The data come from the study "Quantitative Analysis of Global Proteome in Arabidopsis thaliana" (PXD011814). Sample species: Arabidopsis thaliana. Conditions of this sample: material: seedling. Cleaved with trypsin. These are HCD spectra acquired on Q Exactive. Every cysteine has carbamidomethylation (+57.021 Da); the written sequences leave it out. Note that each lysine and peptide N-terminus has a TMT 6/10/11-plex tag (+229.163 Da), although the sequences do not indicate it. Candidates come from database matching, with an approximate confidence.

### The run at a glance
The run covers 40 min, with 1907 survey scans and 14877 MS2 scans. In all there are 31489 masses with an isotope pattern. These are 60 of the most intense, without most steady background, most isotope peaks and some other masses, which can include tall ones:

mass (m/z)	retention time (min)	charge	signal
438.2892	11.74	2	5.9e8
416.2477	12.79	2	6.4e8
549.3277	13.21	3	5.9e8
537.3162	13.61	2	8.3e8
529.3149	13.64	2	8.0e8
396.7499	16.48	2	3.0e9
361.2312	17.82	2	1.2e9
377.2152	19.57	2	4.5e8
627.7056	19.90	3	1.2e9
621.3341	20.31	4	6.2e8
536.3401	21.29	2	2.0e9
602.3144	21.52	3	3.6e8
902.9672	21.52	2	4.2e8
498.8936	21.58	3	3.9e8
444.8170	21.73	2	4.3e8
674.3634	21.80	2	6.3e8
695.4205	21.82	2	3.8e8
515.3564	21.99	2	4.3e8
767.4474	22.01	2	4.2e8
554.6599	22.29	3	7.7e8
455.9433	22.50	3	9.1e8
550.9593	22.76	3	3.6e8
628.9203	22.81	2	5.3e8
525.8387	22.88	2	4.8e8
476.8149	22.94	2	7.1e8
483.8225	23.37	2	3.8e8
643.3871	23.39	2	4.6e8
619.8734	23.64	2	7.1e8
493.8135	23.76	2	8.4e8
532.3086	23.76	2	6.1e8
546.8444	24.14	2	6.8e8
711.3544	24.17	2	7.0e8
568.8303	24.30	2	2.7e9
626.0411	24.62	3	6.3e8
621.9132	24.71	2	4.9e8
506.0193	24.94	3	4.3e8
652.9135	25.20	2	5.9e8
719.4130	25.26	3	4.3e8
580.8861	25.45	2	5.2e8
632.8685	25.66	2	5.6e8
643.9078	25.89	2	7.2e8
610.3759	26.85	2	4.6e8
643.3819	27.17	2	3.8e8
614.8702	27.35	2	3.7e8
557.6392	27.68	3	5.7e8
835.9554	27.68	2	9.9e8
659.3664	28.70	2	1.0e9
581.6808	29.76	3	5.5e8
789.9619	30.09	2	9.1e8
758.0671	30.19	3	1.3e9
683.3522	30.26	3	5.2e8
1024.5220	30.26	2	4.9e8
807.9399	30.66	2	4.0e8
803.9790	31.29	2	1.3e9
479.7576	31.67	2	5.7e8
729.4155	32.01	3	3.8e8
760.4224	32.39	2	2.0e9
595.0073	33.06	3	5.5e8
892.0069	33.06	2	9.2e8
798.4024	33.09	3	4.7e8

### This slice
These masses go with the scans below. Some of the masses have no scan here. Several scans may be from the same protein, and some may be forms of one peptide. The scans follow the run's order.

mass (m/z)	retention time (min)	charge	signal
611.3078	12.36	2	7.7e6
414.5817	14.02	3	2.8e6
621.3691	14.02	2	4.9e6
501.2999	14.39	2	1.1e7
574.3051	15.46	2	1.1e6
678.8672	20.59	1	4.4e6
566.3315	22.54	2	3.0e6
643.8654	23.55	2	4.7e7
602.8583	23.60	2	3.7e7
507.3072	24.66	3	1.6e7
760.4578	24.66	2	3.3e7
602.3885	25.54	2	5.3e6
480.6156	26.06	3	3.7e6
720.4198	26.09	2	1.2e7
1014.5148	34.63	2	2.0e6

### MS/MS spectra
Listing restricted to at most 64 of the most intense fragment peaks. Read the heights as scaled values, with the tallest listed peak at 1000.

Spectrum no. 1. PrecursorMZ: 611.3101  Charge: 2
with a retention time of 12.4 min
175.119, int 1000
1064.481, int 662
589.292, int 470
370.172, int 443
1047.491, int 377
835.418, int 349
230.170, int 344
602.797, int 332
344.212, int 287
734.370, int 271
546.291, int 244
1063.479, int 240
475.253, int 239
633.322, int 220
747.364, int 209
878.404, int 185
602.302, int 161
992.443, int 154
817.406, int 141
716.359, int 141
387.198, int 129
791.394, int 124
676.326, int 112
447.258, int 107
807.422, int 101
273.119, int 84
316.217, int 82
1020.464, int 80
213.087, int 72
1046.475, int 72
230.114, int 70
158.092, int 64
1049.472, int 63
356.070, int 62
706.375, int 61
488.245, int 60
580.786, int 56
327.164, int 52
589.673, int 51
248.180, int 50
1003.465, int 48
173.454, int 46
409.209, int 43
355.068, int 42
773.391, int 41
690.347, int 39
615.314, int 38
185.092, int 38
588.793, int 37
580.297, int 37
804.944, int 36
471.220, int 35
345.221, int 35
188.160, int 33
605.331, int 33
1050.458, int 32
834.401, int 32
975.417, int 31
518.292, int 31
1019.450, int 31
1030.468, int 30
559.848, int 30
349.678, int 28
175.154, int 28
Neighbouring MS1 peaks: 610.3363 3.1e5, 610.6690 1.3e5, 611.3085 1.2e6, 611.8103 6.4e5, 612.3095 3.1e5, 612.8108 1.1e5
Interpreted peaks:
y1 +R: 175.119
y3 +PD: 387.198
y4 +T: 488.245
y5 +T: 589.292
y6 +S: 676.326
y7 +A: 747.364
y8 +M: 878.404
b1 +N: 344.212
b2 +M: 475.253
b3 +A: 546.291
b4 +S: 633.322
b5 +T: 734.370
b6 +T: 835.418
b8 +PD: 1047.491
y1-NH3: 158.092
y2-NH3: 273.119
y3-NH3: 370.172
y4-NH3: 471.220
b4-H2O: 615.314
b5-H2O: 716.359
b6-H2O: 817.406
b8-NH3: 1030.468
a1: 316.217
a2: 447.258
a3: 518.292
a4: 605.331
a5: 706.375
a6: 807.422
prec-H2O++: 602.302
prec-NH3++: 602.797
int PD-CO: 185.092
int PD: 213.087
tag ion: 230.170
ID: NMASTTPDR [99%]
From: Non-specific lipid-transfer protein 2 (LTP2, Q9S7I3)

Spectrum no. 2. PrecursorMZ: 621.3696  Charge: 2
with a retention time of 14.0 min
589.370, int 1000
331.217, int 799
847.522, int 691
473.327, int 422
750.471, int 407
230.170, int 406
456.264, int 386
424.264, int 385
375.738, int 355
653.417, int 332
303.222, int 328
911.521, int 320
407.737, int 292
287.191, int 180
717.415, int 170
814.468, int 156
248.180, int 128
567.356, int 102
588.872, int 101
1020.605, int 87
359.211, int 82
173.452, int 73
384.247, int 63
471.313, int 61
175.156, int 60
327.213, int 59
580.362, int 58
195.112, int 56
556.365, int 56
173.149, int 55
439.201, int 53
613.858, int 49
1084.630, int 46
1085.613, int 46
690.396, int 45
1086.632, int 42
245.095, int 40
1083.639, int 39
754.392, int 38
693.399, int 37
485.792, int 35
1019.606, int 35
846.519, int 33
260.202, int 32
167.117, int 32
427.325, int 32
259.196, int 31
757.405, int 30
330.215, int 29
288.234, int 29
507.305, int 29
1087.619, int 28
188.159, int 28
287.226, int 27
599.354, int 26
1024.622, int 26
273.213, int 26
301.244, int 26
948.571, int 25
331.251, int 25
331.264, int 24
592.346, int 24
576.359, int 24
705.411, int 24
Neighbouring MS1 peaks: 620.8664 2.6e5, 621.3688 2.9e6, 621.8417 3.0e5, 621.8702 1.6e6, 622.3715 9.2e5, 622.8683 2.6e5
Interpreted peaks:
y2 +PK: 473.327
y4 +PM(ox): 717.415
y4++: 359.211
y5 +P: 814.468
y5++: 407.737
y6 +P: 911.521
y6++: 456.264
b1 +T: 331.217
y3-CH4SO: 556.365
y4-CH4SO: 653.417
y4-CH4SO++: 327.213
y5-CH4SO: 750.471
y5-CH4SO++: 375.738
y6-CH4SO: 847.522
y6-CH4SO++: 424.264
b5-CH4SO: 705.411
a1: 303.222
prec-CH4SO++: 589.370
int PPPM(ox): 439.201
tag ion: 230.170
ID: TPPPM(ox)PK [90%]
From: Protein HHL1, chloroplastic (HHL1, Q8LDL0)

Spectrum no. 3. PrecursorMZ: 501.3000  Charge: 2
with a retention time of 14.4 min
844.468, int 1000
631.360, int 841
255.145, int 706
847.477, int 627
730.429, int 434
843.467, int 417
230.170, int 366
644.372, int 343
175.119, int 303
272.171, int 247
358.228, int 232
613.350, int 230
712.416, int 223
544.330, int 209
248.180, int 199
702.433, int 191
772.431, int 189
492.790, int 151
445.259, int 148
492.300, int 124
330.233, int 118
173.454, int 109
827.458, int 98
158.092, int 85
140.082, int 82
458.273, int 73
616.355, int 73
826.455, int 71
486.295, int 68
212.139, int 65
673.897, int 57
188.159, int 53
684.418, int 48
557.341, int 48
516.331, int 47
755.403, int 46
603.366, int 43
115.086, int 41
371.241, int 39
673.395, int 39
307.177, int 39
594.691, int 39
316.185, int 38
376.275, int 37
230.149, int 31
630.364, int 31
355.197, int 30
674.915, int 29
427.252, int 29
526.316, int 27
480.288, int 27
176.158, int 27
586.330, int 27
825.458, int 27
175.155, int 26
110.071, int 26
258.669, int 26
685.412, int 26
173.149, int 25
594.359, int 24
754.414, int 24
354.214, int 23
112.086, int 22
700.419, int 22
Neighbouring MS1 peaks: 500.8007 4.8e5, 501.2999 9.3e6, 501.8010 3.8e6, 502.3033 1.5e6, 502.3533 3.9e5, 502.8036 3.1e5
Interpreted peaks:
y1 +R: 175.119
y2 +P: 272.171
y3 +V: 371.241
y4 +S: 458.273
y5 +V: 557.341
y6 +S: 644.372
b1 +Q: 358.228
b2 +S: 445.259
b3 +V: 544.330
b4 +S: 631.360
b5 +V: 730.429
y1-NH3: 158.092
y2-NH3: 255.145
y3-NH3: 354.214
b2-H2O: 427.252
b3-H2O: 526.316
b4-H2O: 613.350
b5-H2O: 712.416
a1: 330.233
a3: 516.331
a4: 603.366
a5: 702.433
prec-H2O++: 492.300
prec-NH3++: 492.790
imm(R-NH3): 112.086
tag ion: 230.170
ID: QSVSVPR [99%]
From: Tetratricopeptide repeat (TPR)-like superfamily protein (At1g78915, F4IBX5)

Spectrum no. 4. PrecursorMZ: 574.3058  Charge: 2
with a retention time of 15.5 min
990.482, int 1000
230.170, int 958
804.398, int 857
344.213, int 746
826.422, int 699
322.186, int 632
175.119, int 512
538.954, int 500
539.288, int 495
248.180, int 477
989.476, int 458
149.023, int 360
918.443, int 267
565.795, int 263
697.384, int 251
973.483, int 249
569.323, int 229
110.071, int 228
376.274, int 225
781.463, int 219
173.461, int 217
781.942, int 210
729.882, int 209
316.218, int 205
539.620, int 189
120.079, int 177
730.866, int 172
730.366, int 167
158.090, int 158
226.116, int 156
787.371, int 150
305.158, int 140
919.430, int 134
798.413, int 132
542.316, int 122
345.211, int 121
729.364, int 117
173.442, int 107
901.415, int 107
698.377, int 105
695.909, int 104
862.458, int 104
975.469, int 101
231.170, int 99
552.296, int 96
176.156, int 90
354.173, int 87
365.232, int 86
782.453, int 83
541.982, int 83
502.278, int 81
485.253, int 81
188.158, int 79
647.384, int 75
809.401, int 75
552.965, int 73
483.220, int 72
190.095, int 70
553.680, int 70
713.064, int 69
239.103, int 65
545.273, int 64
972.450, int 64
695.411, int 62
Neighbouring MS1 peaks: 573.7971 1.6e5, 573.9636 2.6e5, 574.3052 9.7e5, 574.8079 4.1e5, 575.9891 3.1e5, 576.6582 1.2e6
Interpreted peaks:
y1 +R: 175.119
y2 +F: 322.186
y5++ +QQE: 354.173
y6 +P: 804.398
b1 +N: 344.213
b3 +PQ: 569.323
b4 +Q: 697.384
b5 +E: 826.422
b6 +F: 973.483
y1-NH3: 158.090
y2-NH3: 305.158
y6-NH3: 787.371
b3-NH3: 552.296
b5-NH3: 809.401
a1: 316.218
prec-NH3++: 565.795
int PQQE: 483.220
imm(F): 120.079
tag ion: 230.170
ID: NPQQEFR [80%]
From: Pentatricopeptide repeat-containing protein At5g04810, chloroplastic (PPR4, Q0WMY5), if the peptide is right

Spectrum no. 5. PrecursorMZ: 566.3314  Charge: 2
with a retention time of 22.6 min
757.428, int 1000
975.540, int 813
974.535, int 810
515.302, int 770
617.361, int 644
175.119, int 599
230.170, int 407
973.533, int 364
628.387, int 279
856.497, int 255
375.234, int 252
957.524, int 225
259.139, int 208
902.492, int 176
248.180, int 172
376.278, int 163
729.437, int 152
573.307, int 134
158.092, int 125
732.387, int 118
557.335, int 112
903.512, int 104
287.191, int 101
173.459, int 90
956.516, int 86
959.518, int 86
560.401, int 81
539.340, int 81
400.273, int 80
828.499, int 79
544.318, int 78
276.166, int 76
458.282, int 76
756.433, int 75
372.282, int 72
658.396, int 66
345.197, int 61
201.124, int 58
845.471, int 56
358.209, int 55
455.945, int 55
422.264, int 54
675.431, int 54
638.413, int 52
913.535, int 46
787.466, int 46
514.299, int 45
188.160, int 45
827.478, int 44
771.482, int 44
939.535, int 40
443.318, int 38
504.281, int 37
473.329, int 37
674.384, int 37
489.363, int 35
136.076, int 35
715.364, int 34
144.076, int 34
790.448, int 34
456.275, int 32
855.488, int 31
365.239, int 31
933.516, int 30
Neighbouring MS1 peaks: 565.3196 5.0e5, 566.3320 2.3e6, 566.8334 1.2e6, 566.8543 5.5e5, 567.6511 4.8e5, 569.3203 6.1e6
Interpreted peaks:
y1 +R: 175.119
y2 +T: 276.166
y3 +V: 375.234
y4 +E: 504.281
y5 +L: 617.361
y6 +D: 732.387
y7 +I: 845.471
b1 +G: 287.191
b2 +I: 400.273
b3 +D: 515.302
b4 +L: 628.387
b5 +E: 757.428
b6 +V: 856.497
y1-NH3: 158.092
y2-NH3: 259.139
y3-NH3: 358.209
y6-NH3: 715.364
b7-H2O: 939.535
a2: 372.282
a5: 729.437
a6: 828.499
int VT: 201.124
tag ion: 230.170
ID: GIDLEVTR [99%]
From: Tetratricopeptide repeat (TPR)-like superfamily protein (At1g78915, F4IBX5)

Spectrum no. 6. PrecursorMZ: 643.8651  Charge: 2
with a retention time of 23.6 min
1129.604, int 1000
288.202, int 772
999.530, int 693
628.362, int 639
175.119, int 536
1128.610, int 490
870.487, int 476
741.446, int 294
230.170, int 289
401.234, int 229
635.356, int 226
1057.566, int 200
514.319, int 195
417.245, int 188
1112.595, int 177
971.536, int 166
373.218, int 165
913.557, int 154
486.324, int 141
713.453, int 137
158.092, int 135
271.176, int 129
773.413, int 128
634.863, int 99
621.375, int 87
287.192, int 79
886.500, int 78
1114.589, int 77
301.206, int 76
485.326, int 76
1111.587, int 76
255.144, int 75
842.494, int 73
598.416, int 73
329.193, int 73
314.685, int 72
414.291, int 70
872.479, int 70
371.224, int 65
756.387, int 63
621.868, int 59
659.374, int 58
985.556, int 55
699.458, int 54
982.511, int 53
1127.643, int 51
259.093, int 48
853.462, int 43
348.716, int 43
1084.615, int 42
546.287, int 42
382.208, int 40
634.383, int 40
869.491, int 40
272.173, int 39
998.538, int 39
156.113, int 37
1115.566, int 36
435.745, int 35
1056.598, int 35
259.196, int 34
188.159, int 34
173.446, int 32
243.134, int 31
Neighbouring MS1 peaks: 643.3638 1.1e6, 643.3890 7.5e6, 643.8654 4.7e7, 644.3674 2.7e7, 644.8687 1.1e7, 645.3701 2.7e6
Interpreted peaks:
y1 +R: 175.119
y2 +L: 288.202
y3 +E: 417.245
y4 +E: 546.287
y5 +I: 659.374
y6 +N: 773.413
y7 +I: 886.500
b1 +G: 287.192
b2 +N: 401.234
b3 +I: 514.319
b4 +N: 628.362
b5 +I: 741.446
b6 +E: 870.487
b7 +E: 999.530
y1-NH3: 158.092
y2-NH3: 271.176
y6-NH3: 756.387
b6-NH3: 853.462
b7-NH3: 982.511
a1: 259.196
a3: 486.324
a5: 713.453
a6: 842.494
a7: 971.536
prec-H2O++: 634.863
prec-NH3++: 635.356
int IE: 243.134
int EE: 259.093
tag ion: 230.170
ID: GNINIEELR [99%]
From: Glycine dehydrogenase (decarboxylating) 2, mitochondrial (GLDP2, O80988)
Likely also present: AIALTVDTPR [z=2] - y2 272.173, y3 373.218, b2 414.291, b3 485.326, b4 598.416, b5 699.458, y8 872.479, b7 913.557

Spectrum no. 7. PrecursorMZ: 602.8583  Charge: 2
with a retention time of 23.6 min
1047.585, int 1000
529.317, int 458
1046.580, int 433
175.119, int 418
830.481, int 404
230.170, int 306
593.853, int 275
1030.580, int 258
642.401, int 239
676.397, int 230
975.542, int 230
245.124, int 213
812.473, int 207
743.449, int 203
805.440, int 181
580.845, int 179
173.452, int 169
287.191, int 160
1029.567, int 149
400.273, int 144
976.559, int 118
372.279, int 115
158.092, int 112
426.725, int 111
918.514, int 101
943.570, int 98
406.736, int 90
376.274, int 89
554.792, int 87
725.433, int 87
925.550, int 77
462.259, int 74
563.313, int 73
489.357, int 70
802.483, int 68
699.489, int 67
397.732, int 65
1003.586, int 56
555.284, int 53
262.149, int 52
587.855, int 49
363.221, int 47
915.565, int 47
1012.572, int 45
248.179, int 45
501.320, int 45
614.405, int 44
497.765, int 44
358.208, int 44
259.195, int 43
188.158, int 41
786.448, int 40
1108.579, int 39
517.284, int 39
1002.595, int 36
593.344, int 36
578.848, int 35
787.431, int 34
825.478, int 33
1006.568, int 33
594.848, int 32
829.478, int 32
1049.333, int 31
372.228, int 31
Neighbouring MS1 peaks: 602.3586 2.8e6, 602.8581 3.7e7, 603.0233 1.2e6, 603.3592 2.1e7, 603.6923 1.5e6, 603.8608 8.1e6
Interpreted peaks:
y1 +R: 175.119
y2 +S: 262.149
y5 +TSL: 563.313
y6 +I: 676.397
y7 +E: 805.440
y8 +I: 918.514
b1 +G: 287.191
b2 +I: 400.273
b3 +E: 529.317
b4 +I: 642.401
b5 +T: 743.449
b6 +S: 830.481
b7 +L: 943.570
y1-NH3: 158.092
y2-NH3: 245.124
y3-NH3: 358.208
y7-H2O: 787.431
b5-H2O: 725.433
b6-H2O: 812.473
b7-H2O: 925.550
a1: 259.195
a2: 372.279
a3: 501.320
a4: 614.405
a6: 802.483
a7: 915.565
prec-H2O++: 593.853
tag ion: 230.170
ID: GIEITSLSR [90%]

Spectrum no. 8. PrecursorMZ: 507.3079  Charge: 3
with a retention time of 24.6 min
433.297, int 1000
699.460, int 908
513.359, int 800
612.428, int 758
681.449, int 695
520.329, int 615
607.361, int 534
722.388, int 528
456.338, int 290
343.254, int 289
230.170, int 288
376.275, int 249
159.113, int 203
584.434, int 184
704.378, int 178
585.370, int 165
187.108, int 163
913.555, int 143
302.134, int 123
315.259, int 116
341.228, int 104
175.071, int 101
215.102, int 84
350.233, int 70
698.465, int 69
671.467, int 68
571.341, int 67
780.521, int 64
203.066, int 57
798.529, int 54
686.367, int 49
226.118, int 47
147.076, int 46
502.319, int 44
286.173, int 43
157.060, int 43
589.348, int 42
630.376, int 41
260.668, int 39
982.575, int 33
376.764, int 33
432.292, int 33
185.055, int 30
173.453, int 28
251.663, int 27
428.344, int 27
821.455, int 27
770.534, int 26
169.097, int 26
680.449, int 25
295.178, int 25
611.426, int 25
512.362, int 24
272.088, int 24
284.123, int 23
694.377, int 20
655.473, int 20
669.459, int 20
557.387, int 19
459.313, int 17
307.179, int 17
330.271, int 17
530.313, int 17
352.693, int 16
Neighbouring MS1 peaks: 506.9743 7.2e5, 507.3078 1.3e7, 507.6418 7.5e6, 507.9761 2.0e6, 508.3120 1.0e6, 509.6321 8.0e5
Interpreted peaks:
y1 +K: 376.275
y2 +G: 433.297
y3 +S: 520.329
y3++: 260.668
y4 +S: 607.361
y5 +D: 722.388
y6 +V: 821.455
b1 +I: 343.254
b2 +I: 456.338
b3 +G: 513.359
b4 +V: 612.428
b5 +S: 699.460
b6 +V: 798.529
b7 +D: 913.555
y3-H2O: 502.319
y3-H2O++: 251.663
y4-H2O: 589.348
y4-H2O++: 295.178
y5-H2O: 704.378
y5-H2O++: 352.693
b5-H2O: 681.449
b6-H2O: 780.521
b8-H2O: 982.575
a1: 315.259
a2: 428.344
a4: 584.434
a5: 671.467
a6: 770.534
int SS-CO: 147.076
int SS-H2O: 157.060
int VS-CO: 159.113
int VS-H2O: 169.097
int SS: 175.071
int DS-H2O: 185.055
int VS: 187.108
int DS: 203.066
int VD: 215.102
int SVD-H2O: 284.123
int SVD: 302.134
tag ion: 230.170
ID: IIGVSVDSSGK [99%]
From: Glycine dehydrogenase (decarboxylating) 2, mitochondrial (GLDP2, O80988)

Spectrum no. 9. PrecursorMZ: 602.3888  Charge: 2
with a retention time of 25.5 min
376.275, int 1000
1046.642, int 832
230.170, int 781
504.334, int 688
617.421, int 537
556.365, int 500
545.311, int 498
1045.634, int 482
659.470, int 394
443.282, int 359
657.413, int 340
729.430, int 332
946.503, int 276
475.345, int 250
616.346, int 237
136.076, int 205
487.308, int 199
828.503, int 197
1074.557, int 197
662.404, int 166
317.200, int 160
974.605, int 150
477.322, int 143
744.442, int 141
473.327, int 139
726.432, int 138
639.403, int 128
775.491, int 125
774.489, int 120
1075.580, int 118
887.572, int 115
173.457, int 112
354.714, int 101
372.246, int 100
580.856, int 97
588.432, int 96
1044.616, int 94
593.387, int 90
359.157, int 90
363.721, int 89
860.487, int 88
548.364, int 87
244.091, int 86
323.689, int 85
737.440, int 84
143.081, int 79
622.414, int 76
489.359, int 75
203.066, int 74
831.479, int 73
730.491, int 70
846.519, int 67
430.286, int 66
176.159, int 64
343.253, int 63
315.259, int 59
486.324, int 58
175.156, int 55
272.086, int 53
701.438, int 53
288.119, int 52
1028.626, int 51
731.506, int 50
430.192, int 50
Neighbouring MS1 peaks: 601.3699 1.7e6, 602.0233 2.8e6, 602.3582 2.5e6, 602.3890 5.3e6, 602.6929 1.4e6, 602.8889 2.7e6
Interpreted peaks:
y1 +K: 376.275
y2 +V: 475.345
y3 +L: 588.432
y4 +A: 659.470
y5 +D: 774.489
y6 +L: 887.572
b1 +S: 317.200
b2 +L: 430.286
b3 +D: 545.311
b4 +A: 616.346
b5 +L: 729.430
b6 +V: 828.503
a5: 701.438
prec-H2O++: 593.387
tag ion: 230.170
ID: SLDALVK [90%]
From: Protein disulfide-isomerase like 2-1 (PDIL2-1, O22263) (or a close relative)

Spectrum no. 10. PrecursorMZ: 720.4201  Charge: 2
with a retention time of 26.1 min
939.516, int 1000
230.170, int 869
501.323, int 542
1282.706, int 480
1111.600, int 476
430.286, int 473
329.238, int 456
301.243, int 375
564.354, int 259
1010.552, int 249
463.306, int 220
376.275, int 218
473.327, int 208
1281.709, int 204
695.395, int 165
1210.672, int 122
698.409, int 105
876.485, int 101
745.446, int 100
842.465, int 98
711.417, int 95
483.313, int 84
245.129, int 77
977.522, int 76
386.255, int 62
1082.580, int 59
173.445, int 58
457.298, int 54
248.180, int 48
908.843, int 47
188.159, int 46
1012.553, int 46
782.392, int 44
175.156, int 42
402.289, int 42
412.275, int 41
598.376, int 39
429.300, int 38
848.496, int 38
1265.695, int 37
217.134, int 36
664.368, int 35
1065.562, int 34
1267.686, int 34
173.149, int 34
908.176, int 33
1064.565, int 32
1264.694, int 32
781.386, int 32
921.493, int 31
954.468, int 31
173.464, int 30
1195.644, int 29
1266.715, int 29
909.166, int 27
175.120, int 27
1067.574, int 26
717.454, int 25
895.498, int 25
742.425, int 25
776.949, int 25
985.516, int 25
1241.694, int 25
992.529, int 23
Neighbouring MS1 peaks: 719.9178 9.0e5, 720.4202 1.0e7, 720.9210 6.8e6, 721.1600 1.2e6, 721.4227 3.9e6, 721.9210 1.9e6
Interpreted peaks:
y1 +K: 376.275
y2 +S: 463.306
y3 +T: 564.354
y4 +M: 695.395
y5 +F: 842.465
y6 +P: 939.516
y7 +A: 1010.552
y8 +T: 1111.600
b1 +V: 329.238
b2 +T: 430.286
b3 +A: 501.323
b4 +P: 598.376
b5 +F: 745.446
b6 +M: 876.485
b7 +T: 977.522
b8 +S: 1064.565
b2-H2O: 412.275
b3-H2O: 483.313
a1: 301.243
a2: 402.289
a3: 473.327
prec-H2O++: 711.417
int PF-CO: 217.134
int PF: 245.129
tag ion: 230.170
b8 13C: 1065.562
ID: VTAPFMTSK [99%]
From: Serpin-ZX (At1g47710, Q9S7T8)

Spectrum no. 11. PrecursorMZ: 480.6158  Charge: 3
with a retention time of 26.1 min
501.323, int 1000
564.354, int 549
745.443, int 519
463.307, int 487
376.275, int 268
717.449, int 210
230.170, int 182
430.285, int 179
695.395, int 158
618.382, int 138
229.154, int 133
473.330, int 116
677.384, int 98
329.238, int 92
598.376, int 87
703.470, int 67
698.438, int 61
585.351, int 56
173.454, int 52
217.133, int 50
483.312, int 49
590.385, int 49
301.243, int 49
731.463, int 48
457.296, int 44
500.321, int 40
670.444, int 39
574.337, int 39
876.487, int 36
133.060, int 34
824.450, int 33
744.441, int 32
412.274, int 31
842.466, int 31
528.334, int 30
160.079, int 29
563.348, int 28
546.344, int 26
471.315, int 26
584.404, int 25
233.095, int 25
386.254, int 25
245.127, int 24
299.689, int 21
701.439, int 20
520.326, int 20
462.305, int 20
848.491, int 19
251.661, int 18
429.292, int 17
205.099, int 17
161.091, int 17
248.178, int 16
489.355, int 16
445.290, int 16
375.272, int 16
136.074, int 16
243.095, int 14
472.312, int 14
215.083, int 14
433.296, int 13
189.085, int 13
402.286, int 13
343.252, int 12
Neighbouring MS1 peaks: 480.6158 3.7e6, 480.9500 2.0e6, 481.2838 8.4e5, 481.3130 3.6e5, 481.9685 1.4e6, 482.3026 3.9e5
The same neutral mass as scan 10, at another charge and at about the same time. Shared peaks include that scan's b4, b5, b6, y1, y2, y3, y4 and y5.
Interpreted peaks:
y1 +K: 376.275
y2 +S: 463.307
y3 +T: 564.354
y4 +M: 695.395
y5 +F: 842.466
b1 +V: 329.238
b2 +T: 430.285
b3 +A: 501.323
b4 +P: 598.376
b5 +F: 745.443
b6 +M: 876.487
y3-H2O: 546.344
y4-H2O: 677.384
y5-H2O: 824.450
b2-H2O: 412.274
b3-H2O: 483.312
a1: 301.243
a3: 473.330
a5: 717.449
a6: 848.491
int TS-CO: 161.091
int TS: 189.085
int MT-CO: 205.099
int MT-H2O: 215.083
int PF-CO: 217.133
int MT: 233.095
int PF: 245.127
tag ion: 230.170
ID: VTAPFMTSK [99%]
From: Serpin-ZX (At1g47710, Q9S7T8)

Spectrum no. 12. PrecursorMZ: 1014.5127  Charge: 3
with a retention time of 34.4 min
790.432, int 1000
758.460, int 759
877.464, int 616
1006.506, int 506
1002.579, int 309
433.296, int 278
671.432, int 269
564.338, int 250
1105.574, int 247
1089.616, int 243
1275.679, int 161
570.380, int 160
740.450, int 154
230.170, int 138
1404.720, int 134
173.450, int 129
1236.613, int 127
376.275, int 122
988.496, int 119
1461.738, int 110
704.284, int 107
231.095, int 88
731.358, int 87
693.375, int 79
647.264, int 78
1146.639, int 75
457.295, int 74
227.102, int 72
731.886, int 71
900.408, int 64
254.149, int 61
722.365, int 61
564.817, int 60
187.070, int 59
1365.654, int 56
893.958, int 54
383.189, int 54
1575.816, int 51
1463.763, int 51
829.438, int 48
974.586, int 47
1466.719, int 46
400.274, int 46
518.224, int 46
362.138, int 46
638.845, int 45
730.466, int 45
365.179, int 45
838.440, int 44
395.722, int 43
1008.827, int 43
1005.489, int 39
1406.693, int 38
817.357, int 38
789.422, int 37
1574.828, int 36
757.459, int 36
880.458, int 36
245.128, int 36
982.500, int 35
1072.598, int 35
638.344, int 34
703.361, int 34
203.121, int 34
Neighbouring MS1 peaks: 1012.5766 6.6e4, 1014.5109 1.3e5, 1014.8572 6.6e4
Interpreted peaks:
y1 +K: 376.275
y2 +G: 433.296
y3 +M: 564.338
y4 +E: 693.375
y5 +P: 790.432
y5++: 395.722
y6 +S: 877.464
y7 +E: 1006.506
y8 +V: 1105.574
y9 +M: 1236.613
y10 +E: 1365.654
y11 +T: 1466.719
b2 +GL: 400.274
b3 +G: 457.295
b4 +L: 570.380
b5 +T: 671.432
b6 +S: 758.460
b8 +PF: 1002.579
b9 +S: 1089.616
b10 +G: 1146.639
b11 +E: 1275.679
b12 +E: 1404.720
b13 +G: 1461.738
b14 +L: 1574.828
y7-H2O: 988.496
b6-H2O: 740.450
a6: 730.466
a8: 974.586
int GE: 187.070
int PE: 227.102
int TE: 231.095
int PF: 245.128
int TEM: 362.138
int PFSGE: 518.224
int PFSGEE: 647.264
tag ion: 230.170
ID: GLGLTSPFSGEEGLTEMVESPEMGK via the M+1 peak [99%]
From: Serpin-ZX (At1g47710, Q9S7T8)

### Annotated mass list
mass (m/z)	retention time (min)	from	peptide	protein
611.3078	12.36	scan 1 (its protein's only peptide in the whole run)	NMASTTPDR	LTP2 (rests on one peptide)
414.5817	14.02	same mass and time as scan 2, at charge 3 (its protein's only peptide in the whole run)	TPPPM(ox)PK	HHL1 (rests on one peptide)
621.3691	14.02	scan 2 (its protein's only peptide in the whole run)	TPPPM(ox)PK	HHL1 (rests on one peptide)
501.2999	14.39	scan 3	QSVSVPR	Tetratricopeptide repeat (TPR)-like superfamily protein (F4IBX5)
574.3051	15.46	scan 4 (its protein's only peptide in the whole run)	NPQQEFR (uncertain)	PPR4, if the peptide is right (rests on one peptide)
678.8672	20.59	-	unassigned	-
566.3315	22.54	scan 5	GIDLEVTR	Tetratricopeptide repeat (TPR)-like superfamily protein (F4IBX5)
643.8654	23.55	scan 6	GNINIEELR	GLDP2
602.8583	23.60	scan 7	GIEITSLSR	-
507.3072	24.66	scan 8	IIGVSVDSSGK	GLDP2
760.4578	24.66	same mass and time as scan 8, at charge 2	IIGVSVDSSGK	GLDP2
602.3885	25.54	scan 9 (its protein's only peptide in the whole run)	SLDALVK	PDIL2-1 (or a close relative) (rests on one peptide)
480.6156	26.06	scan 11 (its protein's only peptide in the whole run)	VTAPFMTSK	At1g47710 (rests on one peptide)
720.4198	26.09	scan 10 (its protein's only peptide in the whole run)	VTAPFMTSK	At1g47710 (rests on one peptide)
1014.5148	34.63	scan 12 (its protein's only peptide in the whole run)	GLGLTSPFSGEEGLTEMVESPEMGK via the M+1 peak	At1g47710 (rests on one peptide)

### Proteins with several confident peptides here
- Scans 3 and 5: 2 peptides of Tetratricopeptide repeat (TPR)-like superfamily protein (At1g78915, F4IBX5). These scans cover residues 53-59 and 274-281 of its 405 residues.
- Scans 6 and 8: 2 peptides of Glycine dehydrogenase (decarboxylating) 2, mitochondrial (GLDP2, O80988). These scans cover residues 374-384 and 700-708 of its 1044 residues.
- Scans 10, 11 and 12: 2 peptides of Serpin-ZX (At1g47710, Q9S7T8). These scans cover residues 199-207 and 294-318 of its 391 residues.